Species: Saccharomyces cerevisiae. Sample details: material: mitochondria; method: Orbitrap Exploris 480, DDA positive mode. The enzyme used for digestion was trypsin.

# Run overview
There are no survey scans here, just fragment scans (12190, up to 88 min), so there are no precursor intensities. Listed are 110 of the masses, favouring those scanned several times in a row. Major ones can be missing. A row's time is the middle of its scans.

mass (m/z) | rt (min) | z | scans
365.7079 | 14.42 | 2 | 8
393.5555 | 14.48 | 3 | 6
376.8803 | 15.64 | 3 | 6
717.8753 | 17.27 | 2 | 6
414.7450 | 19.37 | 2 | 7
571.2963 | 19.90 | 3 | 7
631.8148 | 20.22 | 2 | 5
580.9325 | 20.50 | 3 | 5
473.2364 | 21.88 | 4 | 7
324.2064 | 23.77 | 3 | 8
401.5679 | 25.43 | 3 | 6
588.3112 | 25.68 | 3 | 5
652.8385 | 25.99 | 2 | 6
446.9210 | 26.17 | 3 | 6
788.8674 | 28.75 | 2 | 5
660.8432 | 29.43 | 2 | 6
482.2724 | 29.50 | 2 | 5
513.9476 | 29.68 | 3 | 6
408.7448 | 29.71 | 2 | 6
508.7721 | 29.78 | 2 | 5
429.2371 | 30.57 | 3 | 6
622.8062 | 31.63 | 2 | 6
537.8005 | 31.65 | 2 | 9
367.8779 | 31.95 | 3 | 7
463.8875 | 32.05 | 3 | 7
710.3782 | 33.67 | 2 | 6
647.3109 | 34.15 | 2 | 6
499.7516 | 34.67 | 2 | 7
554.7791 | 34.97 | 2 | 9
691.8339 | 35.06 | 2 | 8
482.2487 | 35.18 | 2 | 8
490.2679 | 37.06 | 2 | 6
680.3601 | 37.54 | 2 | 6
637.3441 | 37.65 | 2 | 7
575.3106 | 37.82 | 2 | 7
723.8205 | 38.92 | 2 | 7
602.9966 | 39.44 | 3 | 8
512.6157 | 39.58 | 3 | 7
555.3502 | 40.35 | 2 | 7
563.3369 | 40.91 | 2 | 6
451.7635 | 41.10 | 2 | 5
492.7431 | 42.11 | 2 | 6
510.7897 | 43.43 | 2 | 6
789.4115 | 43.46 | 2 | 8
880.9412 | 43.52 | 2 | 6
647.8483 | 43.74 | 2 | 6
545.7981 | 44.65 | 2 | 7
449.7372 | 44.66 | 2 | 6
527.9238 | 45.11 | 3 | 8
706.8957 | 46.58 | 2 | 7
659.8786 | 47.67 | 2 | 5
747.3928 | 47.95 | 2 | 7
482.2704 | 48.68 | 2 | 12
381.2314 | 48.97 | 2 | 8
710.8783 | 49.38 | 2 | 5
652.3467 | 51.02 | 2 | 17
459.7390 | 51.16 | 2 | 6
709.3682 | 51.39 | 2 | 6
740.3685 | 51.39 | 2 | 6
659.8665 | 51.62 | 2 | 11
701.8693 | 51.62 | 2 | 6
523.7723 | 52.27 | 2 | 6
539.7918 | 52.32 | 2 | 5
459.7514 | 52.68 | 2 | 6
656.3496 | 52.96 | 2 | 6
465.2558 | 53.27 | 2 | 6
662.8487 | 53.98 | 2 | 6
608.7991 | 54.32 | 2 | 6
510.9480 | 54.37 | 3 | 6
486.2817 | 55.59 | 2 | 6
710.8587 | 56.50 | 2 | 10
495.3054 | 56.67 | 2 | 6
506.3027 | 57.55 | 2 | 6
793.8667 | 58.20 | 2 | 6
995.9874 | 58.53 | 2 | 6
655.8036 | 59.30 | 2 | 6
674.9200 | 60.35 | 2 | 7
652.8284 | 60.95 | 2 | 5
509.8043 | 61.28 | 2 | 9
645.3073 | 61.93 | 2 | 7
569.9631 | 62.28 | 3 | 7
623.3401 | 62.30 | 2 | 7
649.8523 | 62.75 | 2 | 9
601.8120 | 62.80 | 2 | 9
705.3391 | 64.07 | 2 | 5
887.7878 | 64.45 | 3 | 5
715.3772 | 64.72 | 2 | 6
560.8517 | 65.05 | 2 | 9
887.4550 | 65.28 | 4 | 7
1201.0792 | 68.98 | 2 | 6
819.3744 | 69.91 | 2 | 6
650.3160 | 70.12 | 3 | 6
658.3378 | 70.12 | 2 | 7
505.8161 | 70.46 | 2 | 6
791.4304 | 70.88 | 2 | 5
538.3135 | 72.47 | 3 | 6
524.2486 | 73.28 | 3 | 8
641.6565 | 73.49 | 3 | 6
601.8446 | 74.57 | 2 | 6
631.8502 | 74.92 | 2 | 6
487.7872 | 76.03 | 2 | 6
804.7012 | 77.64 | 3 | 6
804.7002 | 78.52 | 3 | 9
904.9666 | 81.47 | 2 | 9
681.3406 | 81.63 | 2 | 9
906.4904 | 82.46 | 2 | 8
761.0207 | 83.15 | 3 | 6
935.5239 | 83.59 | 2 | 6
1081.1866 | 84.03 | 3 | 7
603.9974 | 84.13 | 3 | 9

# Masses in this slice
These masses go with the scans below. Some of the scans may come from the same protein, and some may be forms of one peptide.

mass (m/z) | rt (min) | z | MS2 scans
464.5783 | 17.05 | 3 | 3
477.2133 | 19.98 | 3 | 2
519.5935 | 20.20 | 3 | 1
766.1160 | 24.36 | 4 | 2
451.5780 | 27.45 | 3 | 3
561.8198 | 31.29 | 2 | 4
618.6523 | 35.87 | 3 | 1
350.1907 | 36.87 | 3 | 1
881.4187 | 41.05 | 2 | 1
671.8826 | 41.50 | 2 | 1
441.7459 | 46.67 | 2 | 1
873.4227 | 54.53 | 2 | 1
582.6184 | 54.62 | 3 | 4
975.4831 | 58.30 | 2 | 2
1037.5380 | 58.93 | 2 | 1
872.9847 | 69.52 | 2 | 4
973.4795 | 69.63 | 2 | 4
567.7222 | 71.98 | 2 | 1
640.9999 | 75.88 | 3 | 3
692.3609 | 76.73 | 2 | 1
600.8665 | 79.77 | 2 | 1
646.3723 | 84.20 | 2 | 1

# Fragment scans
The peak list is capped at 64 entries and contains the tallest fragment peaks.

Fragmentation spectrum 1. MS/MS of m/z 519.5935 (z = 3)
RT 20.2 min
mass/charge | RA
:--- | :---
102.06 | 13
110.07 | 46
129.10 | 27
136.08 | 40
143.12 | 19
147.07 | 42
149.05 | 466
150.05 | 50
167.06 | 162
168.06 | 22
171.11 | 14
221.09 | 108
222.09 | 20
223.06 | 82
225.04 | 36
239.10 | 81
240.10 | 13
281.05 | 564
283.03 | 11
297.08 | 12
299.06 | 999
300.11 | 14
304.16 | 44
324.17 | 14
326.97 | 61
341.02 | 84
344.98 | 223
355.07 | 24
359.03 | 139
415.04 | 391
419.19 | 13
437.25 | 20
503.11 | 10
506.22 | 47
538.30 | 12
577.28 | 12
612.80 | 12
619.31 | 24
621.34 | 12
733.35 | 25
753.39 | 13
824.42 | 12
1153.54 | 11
Top candidate: HSVLTTNANLSDER
Certainty: 0.90
Fragment annotation:
m/z 102.06: imm. E
m/z 110.07: imm. H
m/z 304.16: y2
m/z 324.17: b3
m/z 419.19: y3
m/z 437.25: b4
m/z 506.22: y4
m/z 538.30: b5
m/z 619.31: y5
m/z 621.34: b6-H2O
m/z 733.35: y6
m/z 753.39: b7

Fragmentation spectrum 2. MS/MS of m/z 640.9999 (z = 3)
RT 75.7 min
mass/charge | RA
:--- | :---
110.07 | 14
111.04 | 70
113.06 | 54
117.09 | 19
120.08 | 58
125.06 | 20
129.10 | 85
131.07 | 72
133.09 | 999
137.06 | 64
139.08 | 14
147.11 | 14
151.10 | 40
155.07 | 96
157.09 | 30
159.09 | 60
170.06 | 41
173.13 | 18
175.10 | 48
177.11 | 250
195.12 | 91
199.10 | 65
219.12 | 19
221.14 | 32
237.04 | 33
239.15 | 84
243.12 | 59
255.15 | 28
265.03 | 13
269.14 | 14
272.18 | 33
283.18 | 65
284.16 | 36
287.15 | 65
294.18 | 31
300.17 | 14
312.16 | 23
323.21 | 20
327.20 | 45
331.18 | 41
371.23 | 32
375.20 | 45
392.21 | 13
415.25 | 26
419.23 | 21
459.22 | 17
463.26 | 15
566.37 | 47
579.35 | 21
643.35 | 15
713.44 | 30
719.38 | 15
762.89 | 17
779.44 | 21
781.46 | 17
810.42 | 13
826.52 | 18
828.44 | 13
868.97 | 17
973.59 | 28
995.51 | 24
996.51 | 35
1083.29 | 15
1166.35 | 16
Top candidate: WLVSHGFVSEAETALFK
Certainty: 0.90
Fragment annotation:
m/z 110.07: imm. H
m/z 120.08: imm. F
m/z 129.10: y1-H2O
m/z 147.11: y1
m/z 159.09: imm. W
m/z 272.18: a2
m/z 294.18: y2
m/z 300.17: b2
m/z 579.35: y5
m/z 779.44: y7
m/z 995.51: y9

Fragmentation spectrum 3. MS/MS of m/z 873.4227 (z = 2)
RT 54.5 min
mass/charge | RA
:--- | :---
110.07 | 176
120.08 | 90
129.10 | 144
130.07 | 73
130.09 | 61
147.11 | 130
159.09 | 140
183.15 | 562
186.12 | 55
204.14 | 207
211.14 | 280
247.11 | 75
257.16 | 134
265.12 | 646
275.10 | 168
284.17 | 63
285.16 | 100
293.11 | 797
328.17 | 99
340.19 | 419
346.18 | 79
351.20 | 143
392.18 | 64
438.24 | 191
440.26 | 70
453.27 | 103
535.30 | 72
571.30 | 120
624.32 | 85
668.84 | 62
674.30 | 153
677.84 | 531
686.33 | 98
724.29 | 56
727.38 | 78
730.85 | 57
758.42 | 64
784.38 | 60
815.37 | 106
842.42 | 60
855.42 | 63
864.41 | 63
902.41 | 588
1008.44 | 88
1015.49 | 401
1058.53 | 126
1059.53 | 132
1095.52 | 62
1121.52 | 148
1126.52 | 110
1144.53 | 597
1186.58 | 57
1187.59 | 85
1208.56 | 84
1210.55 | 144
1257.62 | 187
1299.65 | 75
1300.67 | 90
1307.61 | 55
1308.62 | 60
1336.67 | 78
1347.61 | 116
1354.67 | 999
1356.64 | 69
Top candidate: EYVPIEISEDMVGHK
Certainty: 0.99
Fragment annotation:
m/z 110.07: imm. H
m/z 129.10: y1-H2O
m/z 130.09: y1-NH3
m/z 147.11: y1
m/z 183.15: PI-CO internal
m/z 211.14: PI internal
m/z 265.12: a2
m/z 275.10: b2-H2O
m/z 284.17: y2
m/z 293.11: b2
m/z 340.19: PIE internal
m/z 392.18: b3
m/z 440.26: y4
m/z 453.27: PIEI internal
m/z 571.30: y5
m/z 668.84: y12-H2O 2+
m/z 677.84: y12 2+
m/z 686.33: y6
m/z 727.38: y13 2+
m/z 815.37: y7
m/z 902.41: y8
m/z 1015.49: y9
m/z 1126.52: y10-H2O
m/z 1144.53: y10
m/z 1257.62: y11
m/z 1336.67: y12-H2O
m/z 1354.67: y12

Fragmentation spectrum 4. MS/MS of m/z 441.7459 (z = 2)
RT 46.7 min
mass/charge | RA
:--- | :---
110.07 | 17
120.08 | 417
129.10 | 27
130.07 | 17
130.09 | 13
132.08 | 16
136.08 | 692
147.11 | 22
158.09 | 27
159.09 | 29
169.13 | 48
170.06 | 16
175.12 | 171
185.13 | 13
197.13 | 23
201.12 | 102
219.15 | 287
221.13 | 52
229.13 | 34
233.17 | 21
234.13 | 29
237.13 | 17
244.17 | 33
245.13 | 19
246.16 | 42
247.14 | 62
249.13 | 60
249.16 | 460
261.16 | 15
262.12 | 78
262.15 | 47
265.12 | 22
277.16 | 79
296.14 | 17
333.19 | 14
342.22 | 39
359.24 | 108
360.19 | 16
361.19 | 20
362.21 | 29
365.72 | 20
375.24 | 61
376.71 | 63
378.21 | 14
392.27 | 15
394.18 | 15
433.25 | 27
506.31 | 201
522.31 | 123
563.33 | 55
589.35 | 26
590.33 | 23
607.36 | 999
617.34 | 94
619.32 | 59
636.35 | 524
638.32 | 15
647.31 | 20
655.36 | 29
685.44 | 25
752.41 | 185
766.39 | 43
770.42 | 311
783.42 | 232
Top candidate: VFNFISR
Certainty: 0.99
Fragment annotation:
m/z 120.08: imm. F
m/z 158.09: y1-NH3
m/z 175.12: y1
m/z 219.15: a2
m/z 245.13: y2-NH3
m/z 247.14: b2
m/z 262.15: y2
m/z 333.19: a3
m/z 361.19: b3
m/z 375.24: y3
m/z 522.31: y4
m/z 619.32: y5-NH3
m/z 636.35: y5
m/z 766.39: y6-NH3
m/z 783.42: y6

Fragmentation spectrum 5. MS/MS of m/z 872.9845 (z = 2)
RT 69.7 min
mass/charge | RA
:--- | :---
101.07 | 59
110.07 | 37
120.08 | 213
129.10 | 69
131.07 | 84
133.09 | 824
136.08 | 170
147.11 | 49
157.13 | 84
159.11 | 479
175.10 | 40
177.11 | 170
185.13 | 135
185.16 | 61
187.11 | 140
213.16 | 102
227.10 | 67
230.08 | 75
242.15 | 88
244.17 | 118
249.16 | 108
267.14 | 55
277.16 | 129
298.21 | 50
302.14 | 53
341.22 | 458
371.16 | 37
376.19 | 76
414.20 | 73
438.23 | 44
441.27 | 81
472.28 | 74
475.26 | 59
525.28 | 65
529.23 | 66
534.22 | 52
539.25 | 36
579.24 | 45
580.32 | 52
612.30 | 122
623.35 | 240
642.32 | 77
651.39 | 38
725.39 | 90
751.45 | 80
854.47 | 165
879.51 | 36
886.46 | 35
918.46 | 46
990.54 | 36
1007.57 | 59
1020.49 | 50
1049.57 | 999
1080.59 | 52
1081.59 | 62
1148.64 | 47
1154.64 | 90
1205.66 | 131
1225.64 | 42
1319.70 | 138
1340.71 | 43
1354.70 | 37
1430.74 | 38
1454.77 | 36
Top candidate: ALLQNGVPNILSSSGFK
Certainty: 0.99
Fragment annotation:
m/z 101.07: imm. Q
m/z 120.08: imm. F
m/z 129.10: y1-H2O
m/z 147.11: y1
m/z 157.13: a2
m/z 185.13: b2
m/z 277.16: y2-NH3
m/z 298.21: b3
m/z 341.22: NIL internal
m/z 580.32: b6-NH3
m/z 612.30: y6
m/z 725.39: y7
m/z 1049.57: y10
m/z 1148.64: y11
m/z 1205.66: y12
m/z 1319.70: y13
m/z 1430.74: y14-NH3

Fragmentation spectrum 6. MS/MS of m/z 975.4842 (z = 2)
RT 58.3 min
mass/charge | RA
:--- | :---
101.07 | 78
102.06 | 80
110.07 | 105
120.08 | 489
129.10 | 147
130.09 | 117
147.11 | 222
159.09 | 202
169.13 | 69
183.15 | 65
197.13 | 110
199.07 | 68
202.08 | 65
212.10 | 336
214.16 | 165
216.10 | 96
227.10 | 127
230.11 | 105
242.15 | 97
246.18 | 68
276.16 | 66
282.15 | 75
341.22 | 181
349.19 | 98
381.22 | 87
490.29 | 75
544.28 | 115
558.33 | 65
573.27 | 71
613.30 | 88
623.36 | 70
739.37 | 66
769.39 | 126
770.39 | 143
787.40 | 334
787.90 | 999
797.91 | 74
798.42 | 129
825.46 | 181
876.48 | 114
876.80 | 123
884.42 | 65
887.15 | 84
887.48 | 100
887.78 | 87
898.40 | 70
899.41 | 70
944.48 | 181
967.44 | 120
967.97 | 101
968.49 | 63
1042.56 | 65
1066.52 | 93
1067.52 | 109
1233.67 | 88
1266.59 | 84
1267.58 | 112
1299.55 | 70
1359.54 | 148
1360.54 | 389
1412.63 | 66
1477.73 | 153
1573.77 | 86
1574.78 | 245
Top candidate: ASAFPPIAEGSMDSVTIEK
Certainty: 0.90
Fragment annotation:
m/z 102.06: imm. E
m/z 120.08: imm. F
m/z 129.10: y1-H2O
m/z 130.09: y1-NH3
m/z 147.11: y1
m/z 212.10: b3-H2O
m/z 230.11: b3
m/z 276.16: y2
m/z 490.29: y4
m/z 787.40: y15 2+
m/z 1066.52: y10
m/z 1067.52: y10 isotope
m/z 1266.59: y12
m/z 1573.77: y15

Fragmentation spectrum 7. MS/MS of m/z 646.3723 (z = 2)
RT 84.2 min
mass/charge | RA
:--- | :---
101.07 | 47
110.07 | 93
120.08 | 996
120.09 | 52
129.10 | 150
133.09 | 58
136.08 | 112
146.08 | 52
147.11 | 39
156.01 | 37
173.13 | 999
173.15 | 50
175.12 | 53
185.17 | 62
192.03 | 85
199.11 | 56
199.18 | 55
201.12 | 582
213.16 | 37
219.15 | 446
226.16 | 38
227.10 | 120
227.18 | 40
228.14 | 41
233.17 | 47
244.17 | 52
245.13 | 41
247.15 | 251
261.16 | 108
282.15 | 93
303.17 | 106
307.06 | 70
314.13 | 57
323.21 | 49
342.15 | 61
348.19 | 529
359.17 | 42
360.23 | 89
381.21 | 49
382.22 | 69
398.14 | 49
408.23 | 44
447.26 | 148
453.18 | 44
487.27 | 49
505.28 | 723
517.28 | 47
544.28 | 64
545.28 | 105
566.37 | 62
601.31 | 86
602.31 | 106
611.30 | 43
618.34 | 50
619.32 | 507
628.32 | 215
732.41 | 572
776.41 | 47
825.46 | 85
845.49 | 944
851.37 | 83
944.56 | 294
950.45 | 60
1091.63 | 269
Top candidate: SIFVIINPFGGK
Certainty: 0.99
Fragment annotation:
m/z 120.08: imm. F
m/z 129.10: y1-H2O
m/z 147.11: y1
m/z 173.13: a2
m/z 185.17: VI-CO internal
m/z 199.18: II-CO internal
m/z 201.12: b2
m/z 213.16: VI internal
m/z 219.15: FV-CO internal
m/z 227.18: II internal
m/z 228.14: IN internal
m/z 245.13: PF internal
m/z 247.15: FV internal
m/z 261.16: y3
m/z 348.19: b3
m/z 359.17: NPF internal
m/z 360.23: IFV internal
m/z 408.23: y4
m/z 447.26: b4
m/z 505.28: y5
m/z 619.32: y6
m/z 732.41: y7
m/z 845.49: y8
m/z 944.56: y9
m/z 1091.63: y10

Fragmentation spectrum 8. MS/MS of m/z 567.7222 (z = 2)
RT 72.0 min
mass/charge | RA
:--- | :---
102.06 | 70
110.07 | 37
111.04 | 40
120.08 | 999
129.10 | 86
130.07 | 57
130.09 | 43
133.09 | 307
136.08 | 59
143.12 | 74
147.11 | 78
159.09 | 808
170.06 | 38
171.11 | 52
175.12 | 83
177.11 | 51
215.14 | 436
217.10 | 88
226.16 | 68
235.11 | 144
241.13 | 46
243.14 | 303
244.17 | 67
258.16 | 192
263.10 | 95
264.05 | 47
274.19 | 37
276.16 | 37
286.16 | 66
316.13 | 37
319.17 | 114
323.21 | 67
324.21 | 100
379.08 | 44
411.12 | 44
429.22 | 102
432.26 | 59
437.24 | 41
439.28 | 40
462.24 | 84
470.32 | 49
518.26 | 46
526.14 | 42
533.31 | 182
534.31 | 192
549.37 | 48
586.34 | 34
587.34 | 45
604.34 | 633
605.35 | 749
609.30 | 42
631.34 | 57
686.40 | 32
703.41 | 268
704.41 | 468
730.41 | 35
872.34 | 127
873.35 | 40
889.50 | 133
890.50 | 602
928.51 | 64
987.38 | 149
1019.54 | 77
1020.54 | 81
Top candidate: FDC[+45.9877]NFWEK
Certainty: 0.99
Fragment annotation:
m/z 102.06: imm. E
m/z 120.08: imm. F
m/z 129.10: y1-H2O
m/z 130.09: y1-NH3
m/z 147.11: y1
m/z 159.09: imm. W
m/z 235.11: a2
m/z 263.10: b2
m/z 276.16: y2
m/z 379.08: DC[+45.9877]N internal
m/z 411.12: C[+45.9877]NF internal
m/z 462.24: y3
m/z 526.14: b4
m/z 609.30: y4
m/z 872.34: y6
m/z 987.38: y7

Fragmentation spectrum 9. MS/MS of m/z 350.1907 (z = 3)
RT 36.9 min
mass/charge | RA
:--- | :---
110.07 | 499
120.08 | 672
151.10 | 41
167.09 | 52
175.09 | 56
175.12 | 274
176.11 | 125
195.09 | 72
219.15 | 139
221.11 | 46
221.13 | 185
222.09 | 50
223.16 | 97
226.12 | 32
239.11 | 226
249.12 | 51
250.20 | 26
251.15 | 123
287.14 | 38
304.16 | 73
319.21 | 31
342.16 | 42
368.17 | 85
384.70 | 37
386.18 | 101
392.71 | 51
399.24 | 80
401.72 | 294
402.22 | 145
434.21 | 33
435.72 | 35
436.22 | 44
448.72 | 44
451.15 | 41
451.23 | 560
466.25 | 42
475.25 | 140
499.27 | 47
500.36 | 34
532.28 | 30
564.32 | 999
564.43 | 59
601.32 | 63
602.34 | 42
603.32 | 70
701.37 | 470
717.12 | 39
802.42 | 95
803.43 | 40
Top candidate: VFTHLFER
Certainty: 0.99
Fragment annotation:
m/z 110.07: imm. H
m/z 120.08: imm. F
m/z 175.12: y1
m/z 219.15: a2
m/z 221.11: TH-H2O internal
m/z 221.13: FT-CO internal
m/z 223.16: HL-CO internal
m/z 226.12: y3 2+
m/z 239.11: TH internal
m/z 249.12: FT internal
m/z 251.15: HL internal
m/z 287.14: y2-NH3
m/z 304.16: y2
m/z 368.17: FTH-H2O internal
m/z 386.18: FTH internal
m/z 392.71: y6-H2O 2+
m/z 401.72: y6 2+
m/z 434.21: y3-NH3
m/z 451.23: y3
m/z 466.25: y7-H2O 2+
m/z 475.25: y7 2+
m/z 499.27: FTHL internal
m/z 564.32: y4
m/z 701.37: y5
m/z 802.42: y6

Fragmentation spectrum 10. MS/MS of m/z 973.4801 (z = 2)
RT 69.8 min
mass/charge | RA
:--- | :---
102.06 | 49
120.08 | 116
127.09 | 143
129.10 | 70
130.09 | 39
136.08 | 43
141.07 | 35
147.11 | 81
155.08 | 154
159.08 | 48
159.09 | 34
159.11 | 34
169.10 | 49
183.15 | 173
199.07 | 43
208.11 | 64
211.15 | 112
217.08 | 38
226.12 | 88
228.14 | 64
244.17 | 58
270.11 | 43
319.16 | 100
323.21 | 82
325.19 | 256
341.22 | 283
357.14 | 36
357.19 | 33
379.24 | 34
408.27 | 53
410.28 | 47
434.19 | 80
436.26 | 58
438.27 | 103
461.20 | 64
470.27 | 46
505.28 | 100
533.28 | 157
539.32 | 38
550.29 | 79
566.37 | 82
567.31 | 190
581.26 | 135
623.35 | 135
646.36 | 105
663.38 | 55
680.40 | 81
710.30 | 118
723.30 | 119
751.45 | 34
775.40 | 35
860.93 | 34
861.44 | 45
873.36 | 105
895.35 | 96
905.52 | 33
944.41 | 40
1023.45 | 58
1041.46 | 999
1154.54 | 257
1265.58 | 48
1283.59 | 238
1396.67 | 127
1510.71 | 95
Top candidate: GPAPLNLEIPAYEFDGDK
Certainty: 0.99
Fragment annotation:
m/z 102.06: imm. E
m/z 120.08: imm. F
m/z 127.09: a2
m/z 129.10: y1-H2O
m/z 130.09: y1-NH3
m/z 136.08: imm. Y
m/z 147.11: y1
m/z 155.08: b2
m/z 169.10: PA internal
m/z 183.15: PL-CO internal
m/z 208.11: b3-H2O
m/z 211.15: PL internal
m/z 226.12: b3
m/z 228.14: LN internal
m/z 319.16: y3
m/z 325.19: PLN internal
m/z 341.22: LNL internal
m/z 379.24: PAPL internal
m/z 434.19: y4
m/z 436.26: b5
m/z 438.27: PLNL internal
m/z 461.20: PAYE internal
m/z 470.27: LNLE internal
m/z 533.28: b6-NH3
m/z 550.29: b6
m/z 567.31: PLNLE internal
m/z 581.26: y5
m/z 646.36: b7-NH3
m/z 663.38: b7
m/z 680.40: PLNLEI internal
m/z 710.30: y6
m/z 723.30: PAYEFD internal
m/z 775.40: b8-NH3
m/z 860.93: y15 2+
m/z 861.44: y15 2+ isotope
m/z 873.36: y7
m/z 905.52: b9
m/z 944.41: y8
m/z 1023.45: y9-H2O
m/z 1041.46: y9
m/z 1154.54: y10
m/z 1265.58: y11-H2O
m/z 1283.59: y11
m/z 1396.67: y12
m/z 1510.71: y13

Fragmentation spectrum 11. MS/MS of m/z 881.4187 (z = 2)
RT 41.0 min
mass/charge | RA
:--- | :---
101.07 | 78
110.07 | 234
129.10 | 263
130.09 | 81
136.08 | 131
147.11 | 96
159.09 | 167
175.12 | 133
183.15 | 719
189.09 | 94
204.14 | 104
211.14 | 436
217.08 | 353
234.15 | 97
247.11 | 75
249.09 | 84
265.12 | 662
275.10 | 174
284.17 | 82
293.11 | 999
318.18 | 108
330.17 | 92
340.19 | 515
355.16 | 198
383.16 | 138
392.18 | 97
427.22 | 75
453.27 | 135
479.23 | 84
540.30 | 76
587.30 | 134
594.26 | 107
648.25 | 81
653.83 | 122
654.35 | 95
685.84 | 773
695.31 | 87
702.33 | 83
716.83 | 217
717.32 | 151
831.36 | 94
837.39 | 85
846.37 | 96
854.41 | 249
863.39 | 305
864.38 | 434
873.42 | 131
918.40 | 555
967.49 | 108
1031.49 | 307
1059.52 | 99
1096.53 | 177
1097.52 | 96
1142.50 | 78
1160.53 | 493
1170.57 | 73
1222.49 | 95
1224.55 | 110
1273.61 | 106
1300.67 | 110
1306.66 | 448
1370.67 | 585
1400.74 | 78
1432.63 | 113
Against scan 3, this peptide measures about 15.99 Da heavier. The peaks in common include that scan's b2, b3, y1 and y2. Moved by the same mass: that scan's y5 to 587.30, y6 to 702.33, y7 to 831.36, y8 to 918.40, y9 to 1031.49.
Top candidate: EYVPIEISEDM[+15.9949]VGHK
Certainty: 0.99
Fragment annotation:
m/z 110.07: imm. H
m/z 129.10: y1-H2O
m/z 130.09: y1-NH3
m/z 136.08: imm. Y
m/z 147.11: y1
m/z 183.15: PI-CO internal
m/z 189.09: SE-CO internal
m/z 211.14: PI internal
m/z 217.08: SE internal
m/z 265.12: a2
m/z 275.10: b2-H2O
m/z 284.17: y2
m/z 293.11: b2
m/z 330.17: EIS internal
m/z 340.19: PIE internal
m/z 392.18: b3
m/z 453.27: PIEI internal
m/z 540.30: PIEIS internal
m/z 587.30: y5
m/z 653.83: y12-CH4SO 2+
m/z 685.84: y12 2+
m/z 702.33: y6
m/z 831.36: y7
m/z 918.40: y8
m/z 967.49: y9-CH4SO
m/z 1031.49: y9
m/z 1096.53: y10-CH4SO
m/z 1160.53: y10
m/z 1273.61: y11
m/z 1306.66: y12-CH4SO
m/z 1370.67: y12

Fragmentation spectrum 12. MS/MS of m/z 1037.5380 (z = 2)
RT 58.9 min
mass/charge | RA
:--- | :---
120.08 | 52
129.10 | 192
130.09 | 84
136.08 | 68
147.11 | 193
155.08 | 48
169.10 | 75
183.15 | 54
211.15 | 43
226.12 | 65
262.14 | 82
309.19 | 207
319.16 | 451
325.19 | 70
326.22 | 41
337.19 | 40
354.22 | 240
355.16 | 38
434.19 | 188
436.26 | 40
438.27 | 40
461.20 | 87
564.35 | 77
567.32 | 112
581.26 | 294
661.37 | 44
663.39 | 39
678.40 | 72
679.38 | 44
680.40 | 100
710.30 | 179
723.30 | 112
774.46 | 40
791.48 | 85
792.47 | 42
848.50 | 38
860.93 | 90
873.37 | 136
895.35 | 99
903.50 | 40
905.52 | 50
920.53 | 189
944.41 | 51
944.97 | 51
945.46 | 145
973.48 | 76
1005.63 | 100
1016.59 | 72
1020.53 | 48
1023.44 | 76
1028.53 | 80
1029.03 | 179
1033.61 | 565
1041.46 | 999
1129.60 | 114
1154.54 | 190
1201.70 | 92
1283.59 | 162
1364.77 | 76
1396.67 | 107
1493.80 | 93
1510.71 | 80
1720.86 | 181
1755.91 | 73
Compared with scan 10, the neutral mass is about 128.12 Da heavier. Shared peaks include scan 10's y7, y8, y9, y10, y11, y12, y13 and y15 2+. Moved by the same mass: that scan's b6 to 678.40 (b7 here), b7 to 791.48 (b8 here).
Top candidate: KGPAPLNLEIPAYEFDGDK
Certainty: 0.90
Fragment annotation:
m/z 120.08: imm. F
m/z 129.10: y1-H2O
m/z 130.09: y1-NH3
m/z 136.08: imm. Y
m/z 147.11: y1
m/z 155.08: GP internal
m/z 169.10: b2-NH3
m/z 183.15: PL-CO internal
m/z 211.15: PL internal
m/z 226.12: GPA internal
m/z 262.14: y2
m/z 319.16: y3
m/z 325.19: PLN internal
m/z 337.19: b4-NH3
m/z 354.22: b4
m/z 434.19: y4
m/z 438.27: PLNL internal
m/z 461.20: PAYE internal
m/z 564.35: b6
m/z 567.32: PLNLE internal
m/z 581.26: y5
m/z 661.37: b7-NH3
m/z 678.40: b7
m/z 680.40: PLNLEI internal
m/z 710.30: y6
m/z 723.30: PAYEFD internal
m/z 774.46: b8-NH3
m/z 791.48: b8
m/z 860.93: y15 2+
m/z 873.37: y7
m/z 903.50: b9-NH3
m/z 920.53: b9
m/z 944.41: y8
m/z 944.97: y17 2+
m/z 973.48: y18 2+
m/z 1016.59: b10-NH3
m/z 1023.44: y9-H2O
m/z 1028.53: precursor-H2O 2+
m/z 1029.03: precursor-NH3 2+
m/z 1033.61: b10
m/z 1041.46: y9
m/z 1154.54: y10
m/z 1201.70: b12
m/z 1283.59: y11
m/z 1364.77: b13
m/z 1396.67: y12
m/z 1493.80: b14
m/z 1510.71: y13
m/z 1720.86: y15
m/z 1755.91: b16

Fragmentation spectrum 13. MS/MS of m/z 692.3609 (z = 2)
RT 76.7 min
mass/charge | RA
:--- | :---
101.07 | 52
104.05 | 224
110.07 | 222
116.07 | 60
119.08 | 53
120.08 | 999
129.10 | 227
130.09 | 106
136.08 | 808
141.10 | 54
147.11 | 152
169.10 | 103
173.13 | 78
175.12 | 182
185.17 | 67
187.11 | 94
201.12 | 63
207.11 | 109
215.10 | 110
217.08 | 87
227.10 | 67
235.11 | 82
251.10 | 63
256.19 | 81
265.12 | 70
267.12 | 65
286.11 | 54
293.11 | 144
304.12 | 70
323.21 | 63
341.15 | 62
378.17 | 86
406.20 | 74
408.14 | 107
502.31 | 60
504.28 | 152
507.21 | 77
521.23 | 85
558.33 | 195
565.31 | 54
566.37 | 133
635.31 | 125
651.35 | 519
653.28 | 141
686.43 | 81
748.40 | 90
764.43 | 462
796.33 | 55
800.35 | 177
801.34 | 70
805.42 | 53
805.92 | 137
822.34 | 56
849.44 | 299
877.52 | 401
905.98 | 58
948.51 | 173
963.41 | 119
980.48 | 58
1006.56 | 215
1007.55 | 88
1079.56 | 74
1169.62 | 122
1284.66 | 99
Top candidate: VDYELIFTIDR
Certainty: 0.99
Fragment annotation:
m/z 120.08: imm. F
m/z 136.08: imm. Y
m/z 175.12: y1
m/z 187.11: a2
m/z 215.10: b2
m/z 265.12: YE-CO internal
m/z 293.11: YE internal
m/z 378.17: b3
m/z 406.20: YEL internal
m/z 408.14: DYE internal
m/z 504.28: y4
m/z 507.21: b4
m/z 521.23: DYEL internal
m/z 651.35: y5
m/z 764.43: y6
m/z 877.52: y7
m/z 1006.56: y8
m/z 1169.62: y9
m/z 1284.66: y10

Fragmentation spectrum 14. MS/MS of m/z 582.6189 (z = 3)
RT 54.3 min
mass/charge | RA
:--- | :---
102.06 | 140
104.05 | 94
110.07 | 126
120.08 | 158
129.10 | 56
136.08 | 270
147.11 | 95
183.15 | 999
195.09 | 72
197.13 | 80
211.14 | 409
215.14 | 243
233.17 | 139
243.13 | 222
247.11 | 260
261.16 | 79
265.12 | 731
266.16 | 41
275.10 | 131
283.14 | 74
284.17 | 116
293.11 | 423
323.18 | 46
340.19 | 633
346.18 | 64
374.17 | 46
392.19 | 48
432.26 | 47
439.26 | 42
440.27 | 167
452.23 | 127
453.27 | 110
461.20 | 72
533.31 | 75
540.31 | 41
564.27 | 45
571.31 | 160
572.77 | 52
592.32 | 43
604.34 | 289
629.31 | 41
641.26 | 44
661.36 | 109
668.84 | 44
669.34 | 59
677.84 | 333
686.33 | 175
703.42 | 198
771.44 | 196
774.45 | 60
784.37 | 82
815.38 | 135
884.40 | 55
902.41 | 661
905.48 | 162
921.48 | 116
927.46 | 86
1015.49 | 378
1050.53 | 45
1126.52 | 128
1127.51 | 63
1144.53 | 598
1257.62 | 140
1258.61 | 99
The same neutral mass as scan 3, at another charge and at about the same time. The peaks in common include scan 3's y5, y6, y7, y8, y9, y10, y11 and y12 2+.
Top candidate: EYVPIEISEDMVGHK
Certainty: 0.99
Fragment annotation:
m/z 102.06: a1
m/z 104.05: imm. M
m/z 110.07: imm. H
m/z 129.10: y1-H2O
m/z 136.08: imm. Y
m/z 147.11: y1
m/z 183.15: PI-CO internal
m/z 195.09: GH internal
m/z 197.13: VP internal
m/z 211.14: PI internal
m/z 215.14: IE-CO internal
m/z 243.13: IE internal
m/z 265.12: a2
m/z 266.16: y2-H2O
m/z 275.10: b2-H2O
m/z 284.17: y2
m/z 293.11: b2
m/z 323.18: y3-H2O
m/z 340.19: PIE internal
m/z 374.17: b3-H2O
m/z 439.26: VPIE internal
m/z 440.27: y4
m/z 452.23: y12 3+
m/z 453.27: PIEI internal
m/z 540.31: PIEIS internal
m/z 571.31: y5
m/z 572.77: y10 2+
m/z 629.31: y11 2+
m/z 668.84: y12-H2O 2+
m/z 669.34: y12-H2O 2+ isotope
m/z 677.84: y12 2+
m/z 686.33: y6
m/z 815.38: y7
m/z 884.40: y8-H2O
m/z 902.41: y8
m/z 1015.49: y9
m/z 1126.52: y10-H2O
m/z 1127.51: y10-NH3
m/z 1144.53: y10
m/z 1257.62: y11

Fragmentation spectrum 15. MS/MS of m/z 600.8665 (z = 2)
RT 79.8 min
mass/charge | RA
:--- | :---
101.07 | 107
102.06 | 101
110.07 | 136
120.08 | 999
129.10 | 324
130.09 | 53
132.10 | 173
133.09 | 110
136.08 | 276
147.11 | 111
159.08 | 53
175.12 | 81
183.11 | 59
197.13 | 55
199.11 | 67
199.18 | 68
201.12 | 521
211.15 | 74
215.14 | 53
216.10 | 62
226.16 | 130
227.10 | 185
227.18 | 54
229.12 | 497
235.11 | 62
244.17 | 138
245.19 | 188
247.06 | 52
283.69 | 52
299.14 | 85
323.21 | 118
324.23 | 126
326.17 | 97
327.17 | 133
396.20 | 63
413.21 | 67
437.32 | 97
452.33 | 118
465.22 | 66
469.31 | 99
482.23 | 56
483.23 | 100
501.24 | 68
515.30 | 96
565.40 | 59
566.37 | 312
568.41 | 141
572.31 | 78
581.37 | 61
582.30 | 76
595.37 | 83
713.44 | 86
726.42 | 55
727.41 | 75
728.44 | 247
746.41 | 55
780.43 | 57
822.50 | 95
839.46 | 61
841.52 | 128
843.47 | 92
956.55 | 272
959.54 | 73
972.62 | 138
Top candidate: VEFEKPLLLL
Certainty: 0.99
Fragment annotation:
m/z 102.06: imm. E
m/z 120.08: imm. F
m/z 132.10: y1
m/z 201.12: a2
m/z 227.18: y2-H2O
m/z 229.12: b2
m/z 245.19: y2
m/z 324.23: PLL internal
m/z 437.32: PLLL internal
m/z 452.33: KPLL internal
m/z 568.41: y5
m/z 843.47: b7
m/z 956.55: b8
m/z 972.62: y8

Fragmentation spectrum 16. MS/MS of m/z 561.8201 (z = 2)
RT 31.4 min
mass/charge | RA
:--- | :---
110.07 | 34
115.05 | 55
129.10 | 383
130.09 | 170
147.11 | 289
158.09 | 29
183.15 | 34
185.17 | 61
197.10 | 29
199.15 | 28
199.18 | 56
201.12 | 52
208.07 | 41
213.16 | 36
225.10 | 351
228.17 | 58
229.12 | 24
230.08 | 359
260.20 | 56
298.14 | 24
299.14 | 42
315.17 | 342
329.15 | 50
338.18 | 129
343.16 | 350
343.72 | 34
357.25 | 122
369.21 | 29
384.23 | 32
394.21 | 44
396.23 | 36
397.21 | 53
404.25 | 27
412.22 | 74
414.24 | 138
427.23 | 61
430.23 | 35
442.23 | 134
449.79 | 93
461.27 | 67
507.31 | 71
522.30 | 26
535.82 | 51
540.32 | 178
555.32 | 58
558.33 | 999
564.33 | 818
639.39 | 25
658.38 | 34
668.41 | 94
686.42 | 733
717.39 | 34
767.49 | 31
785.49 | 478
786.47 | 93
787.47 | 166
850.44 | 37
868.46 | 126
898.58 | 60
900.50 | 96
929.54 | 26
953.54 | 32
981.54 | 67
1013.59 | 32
Top candidate: KRLSGSM[+15.9949]SLK
Certainty: 0.25
Lower-ranked matches: another sequence or form - 0.75
Fragment annotation:
m/z 129.10: y1-H2O
m/z 130.09: y1-NH3
m/z 147.11: y1
m/z 260.20: y2

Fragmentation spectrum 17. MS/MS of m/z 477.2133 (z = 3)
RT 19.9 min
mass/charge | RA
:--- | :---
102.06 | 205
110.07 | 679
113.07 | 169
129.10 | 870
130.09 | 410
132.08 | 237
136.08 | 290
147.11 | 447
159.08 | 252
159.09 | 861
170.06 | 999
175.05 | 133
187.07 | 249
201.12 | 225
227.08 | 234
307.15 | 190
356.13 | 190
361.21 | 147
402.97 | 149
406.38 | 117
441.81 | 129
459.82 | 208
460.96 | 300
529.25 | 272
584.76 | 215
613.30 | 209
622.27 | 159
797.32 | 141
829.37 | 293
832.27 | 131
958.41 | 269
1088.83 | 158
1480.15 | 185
Top candidate: WGEVEDTHDVDK
Certainty: 0.99
Fragment annotation:
m/z 102.06: imm. E
m/z 110.07: imm. H
m/z 129.10: y1-H2O
m/z 130.09: y1-NH3
m/z 147.11: y1
m/z 159.08: GE-CO internal
m/z 159.09: imm. W
m/z 187.07: GE internal
m/z 307.15: y5 2+
m/z 361.21: y3
m/z 529.25: y9 2+
m/z 584.76: b10 2+
m/z 613.30: y5
m/z 622.27: y11 2+
m/z 829.37: y7
m/z 958.41: y8

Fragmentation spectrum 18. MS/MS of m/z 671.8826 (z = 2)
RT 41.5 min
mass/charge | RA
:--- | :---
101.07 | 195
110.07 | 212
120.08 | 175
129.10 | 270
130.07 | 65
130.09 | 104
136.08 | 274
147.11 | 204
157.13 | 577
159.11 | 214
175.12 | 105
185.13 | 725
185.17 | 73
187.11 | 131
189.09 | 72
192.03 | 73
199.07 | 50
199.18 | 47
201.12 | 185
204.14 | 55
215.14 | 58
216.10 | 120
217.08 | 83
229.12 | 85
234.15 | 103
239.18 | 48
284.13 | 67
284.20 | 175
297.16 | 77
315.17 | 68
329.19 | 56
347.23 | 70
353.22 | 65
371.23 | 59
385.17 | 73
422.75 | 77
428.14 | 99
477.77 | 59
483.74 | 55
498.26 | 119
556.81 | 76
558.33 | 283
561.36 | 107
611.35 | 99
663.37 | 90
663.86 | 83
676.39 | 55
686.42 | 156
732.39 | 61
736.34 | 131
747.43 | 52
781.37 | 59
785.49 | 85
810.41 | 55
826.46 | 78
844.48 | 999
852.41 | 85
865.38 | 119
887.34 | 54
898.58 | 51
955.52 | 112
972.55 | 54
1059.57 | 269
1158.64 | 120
Top candidate: AIVDSRPKELSK
Certainty: 0.50
Lower-ranked matches: another sequence or form - 0.50
Fragment annotation:
m/z 129.10: y1-H2O
m/z 130.09: y1-NH3
m/z 147.11: y1
m/z 157.13: a2
m/z 185.13: b2
m/z 234.15: y2
m/z 284.20: b3
m/z 347.23: y3
m/z 353.22: KEL-H2O internal
m/z 371.23: KEL internal

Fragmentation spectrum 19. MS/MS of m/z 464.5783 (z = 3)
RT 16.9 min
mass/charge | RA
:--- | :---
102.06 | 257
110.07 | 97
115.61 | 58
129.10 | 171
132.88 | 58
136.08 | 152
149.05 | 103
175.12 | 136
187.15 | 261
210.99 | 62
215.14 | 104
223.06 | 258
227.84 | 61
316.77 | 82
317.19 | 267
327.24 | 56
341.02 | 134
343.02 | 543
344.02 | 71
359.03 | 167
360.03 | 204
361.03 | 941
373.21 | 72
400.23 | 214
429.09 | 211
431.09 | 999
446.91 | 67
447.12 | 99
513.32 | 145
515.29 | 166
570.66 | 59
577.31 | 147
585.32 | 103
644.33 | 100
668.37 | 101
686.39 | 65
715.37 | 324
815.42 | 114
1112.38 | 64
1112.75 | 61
Top candidate: KVVEETELM[+15.9949]AAR
Certainty: 0.90
Fragment annotation:
m/z 102.06: imm. E
m/z 175.12: y1
m/z 317.19: y3
m/z 327.24: b3
m/z 400.23: y4-CH4SO
m/z 513.32: y5-CH4SO
m/z 577.31: y5
m/z 668.37: b6-H2O
m/z 815.42: b7

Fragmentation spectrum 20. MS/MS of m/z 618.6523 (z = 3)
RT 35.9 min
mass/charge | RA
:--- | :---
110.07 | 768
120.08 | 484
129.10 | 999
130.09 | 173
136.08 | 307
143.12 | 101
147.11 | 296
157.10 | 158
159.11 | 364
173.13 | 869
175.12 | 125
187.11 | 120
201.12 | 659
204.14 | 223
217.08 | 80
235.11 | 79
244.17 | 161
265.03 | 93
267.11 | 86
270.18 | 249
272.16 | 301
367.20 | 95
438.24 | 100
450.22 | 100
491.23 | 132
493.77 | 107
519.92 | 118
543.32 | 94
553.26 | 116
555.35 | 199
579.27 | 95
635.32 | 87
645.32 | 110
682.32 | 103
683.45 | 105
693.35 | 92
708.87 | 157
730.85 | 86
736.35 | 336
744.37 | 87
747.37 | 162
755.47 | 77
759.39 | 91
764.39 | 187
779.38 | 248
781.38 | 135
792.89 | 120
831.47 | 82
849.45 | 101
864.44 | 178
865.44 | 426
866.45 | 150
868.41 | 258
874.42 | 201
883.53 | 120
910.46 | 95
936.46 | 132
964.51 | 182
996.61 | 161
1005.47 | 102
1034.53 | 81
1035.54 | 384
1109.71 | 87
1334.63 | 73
Top candidate: GVLLHESIHSVEDAYGK
Certainty: 0.99
Fragment annotation:
m/z 110.07: imm. H
m/z 129.10: a2
m/z 130.09: y1-NH3
m/z 136.08: imm. Y
m/z 147.11: y1
m/z 157.10: b2
m/z 187.11: y2-NH3
m/z 204.14: y2
m/z 270.18: b3
m/z 367.20: y3
m/z 438.24: y4
m/z 493.77: b9 2+
m/z 553.26: y5
m/z 682.32: y6
m/z 708.87: b13 2+
m/z 736.35: y13 2+
m/z 744.37: b14 2+
m/z 781.38: y7
m/z 792.89: y14 2+
m/z 831.47: b8-H2O
m/z 868.41: y8
m/z 1005.47: y9
m/z 1334.63: y12

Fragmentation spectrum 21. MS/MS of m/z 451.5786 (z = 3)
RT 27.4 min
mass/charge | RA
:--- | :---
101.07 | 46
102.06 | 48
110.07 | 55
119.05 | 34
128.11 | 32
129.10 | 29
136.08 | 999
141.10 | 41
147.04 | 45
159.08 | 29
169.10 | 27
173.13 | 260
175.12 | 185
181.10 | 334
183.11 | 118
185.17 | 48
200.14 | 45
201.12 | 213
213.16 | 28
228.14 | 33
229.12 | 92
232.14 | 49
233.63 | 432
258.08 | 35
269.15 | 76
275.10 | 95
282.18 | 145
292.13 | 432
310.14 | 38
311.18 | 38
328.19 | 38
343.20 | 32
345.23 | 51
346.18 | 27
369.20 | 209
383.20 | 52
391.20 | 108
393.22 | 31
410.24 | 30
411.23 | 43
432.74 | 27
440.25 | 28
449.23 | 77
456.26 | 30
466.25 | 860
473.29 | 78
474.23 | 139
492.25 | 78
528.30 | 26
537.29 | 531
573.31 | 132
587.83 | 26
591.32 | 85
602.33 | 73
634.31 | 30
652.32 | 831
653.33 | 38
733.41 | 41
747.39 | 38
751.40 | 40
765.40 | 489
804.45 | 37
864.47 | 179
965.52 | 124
Top candidate: KVDPPDVEQLGR
Certainty: 0.99
Fragment annotation:
m/z 101.07: imm. Q
m/z 102.06: imm. E
m/z 175.12: y1
m/z 232.14: y2
m/z 343.20: b3
m/z 345.23: y3
m/z 440.25: b4
m/z 456.26: y4-NH3
m/z 473.29: y4
m/z 602.33: y5
m/z 751.40: b7

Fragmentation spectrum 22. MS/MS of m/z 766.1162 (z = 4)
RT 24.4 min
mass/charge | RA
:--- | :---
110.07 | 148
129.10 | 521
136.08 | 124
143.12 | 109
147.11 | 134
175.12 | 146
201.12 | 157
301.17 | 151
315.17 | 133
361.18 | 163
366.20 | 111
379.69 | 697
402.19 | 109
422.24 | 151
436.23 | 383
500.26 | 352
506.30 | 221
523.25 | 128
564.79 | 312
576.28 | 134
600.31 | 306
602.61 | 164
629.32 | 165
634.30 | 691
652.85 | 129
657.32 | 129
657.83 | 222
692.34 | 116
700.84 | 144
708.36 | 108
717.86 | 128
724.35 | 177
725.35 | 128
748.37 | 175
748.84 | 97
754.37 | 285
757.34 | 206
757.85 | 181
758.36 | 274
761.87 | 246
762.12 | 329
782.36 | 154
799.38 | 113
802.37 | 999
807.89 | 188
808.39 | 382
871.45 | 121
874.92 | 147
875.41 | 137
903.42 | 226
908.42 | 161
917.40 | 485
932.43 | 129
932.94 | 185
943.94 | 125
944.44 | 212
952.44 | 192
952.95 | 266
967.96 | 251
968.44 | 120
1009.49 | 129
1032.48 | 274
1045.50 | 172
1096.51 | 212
Top candidate: HRTPHEIQEANSVDMSALKDPQTDADR
Certainty: 0.99
Fragment annotation:
m/z 110.07: imm. H
m/z 175.12: y1
m/z 315.17: b5 2+
m/z 361.18: y3
m/z 379.69: b6 2+
m/z 436.23: b7 2+
m/z 500.26: b8 2+
m/z 523.25: y9 2+
m/z 564.79: b9 2+
m/z 600.31: b10 2+
m/z 629.32: b5
m/z 657.32: b11 2+
m/z 700.84: b12 2+
m/z 724.35: y13 2+
m/z 758.36: b6
m/z 761.87: precursor-NH3 4+
m/z 762.12: precursor-NH3 4+ isotope
m/z 799.38: b14-NH3 2+
m/z 802.37: y7
m/z 807.89: b14 2+
m/z 871.45: b7
m/z 874.92: y16 2+
m/z 908.42: b16-NH3 2+
m/z 917.40: y8
m/z 943.94: b17-NH3 2+
m/z 944.44: b17-NH3 2+ isotope
m/z 952.44: b17 2+
m/z 1045.50: y9

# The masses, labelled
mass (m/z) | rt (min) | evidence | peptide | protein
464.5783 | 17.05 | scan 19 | KVVEETELM[+15.9949]AAR | RSM25
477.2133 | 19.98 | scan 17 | WGEVEDTHDVDK | ATP12
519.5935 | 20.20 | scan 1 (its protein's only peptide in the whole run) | HSVLTTNANLSDER | NNF2 (rests on one peptide)
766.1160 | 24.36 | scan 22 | HRTPHEIQEANSVDMSALKDPQTDADR | RIP1
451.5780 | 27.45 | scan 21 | KVDPPDVEQLGR | ERV1
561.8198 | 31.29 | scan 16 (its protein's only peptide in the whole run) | KRLSGSM[+15.9949]SLK (only a guess) | DGR2, if the peptide is right (rests on one peptide)
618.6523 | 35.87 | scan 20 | GVLLHESIHSVEDAYGK | TRM5
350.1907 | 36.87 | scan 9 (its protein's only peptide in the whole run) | VFTHLFER | ICT1 (rests on one peptide)
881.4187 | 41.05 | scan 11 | EYVPIEISEDM[+15.9949]VGHK | RSM19
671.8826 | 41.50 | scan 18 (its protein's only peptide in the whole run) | AIVDSRPKELSK (only a guess) | CLF1, if the peptide is right (rests on one peptide)
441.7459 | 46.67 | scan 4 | VFNFISR | NVJ1
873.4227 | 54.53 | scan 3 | EYVPIEISEDMVGHK | RSM19
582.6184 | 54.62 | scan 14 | EYVPIEISEDMVGHK | RSM19
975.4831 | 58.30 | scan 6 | ASAFPPIAEGSMDSVTIEK | AIM45
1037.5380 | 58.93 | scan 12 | KGPAPLNLEIPAYEFDGDK | RIP1
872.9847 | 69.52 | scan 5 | ALLQNGVPNILSSSGFK | RSM26
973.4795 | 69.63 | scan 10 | GPAPLNLEIPAYEFDGDK | RIP1
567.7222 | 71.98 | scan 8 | FDC[+45.9877]NFWEK | ERV1
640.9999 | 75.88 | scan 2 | WLVSHGFVSEAETALFK | YBR241C
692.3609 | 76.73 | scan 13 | VDYELIFTIDR | NVJ1
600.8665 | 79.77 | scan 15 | VEFEKPLLLL | HSP60
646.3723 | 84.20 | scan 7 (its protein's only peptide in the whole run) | SIFVIINPFGGK | LCB5 (rests on one peptide)

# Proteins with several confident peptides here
- Scans 4 and 13: 2 peptides of Nucleus-vacuole junction protein 1 (NVJ1, P38881). These scans cover residues 42-52 and 79-85 of its 321 residues.
- Scans 8 and 21: 2 peptides of Mitochondrial FAD-linked sulfhydryl oxidase ERV1 (ERV1, P27882). These scans cover residues 81-92 and 174-181 of its 189 residues.
- Scans 10, 12 and 22: 3 peptides of Cytochrome b-c1 complex subunit Rieske, mitochondrial (RIP1, P08067). These scans cover residues 120-146 and 193-211 of its 215 residues.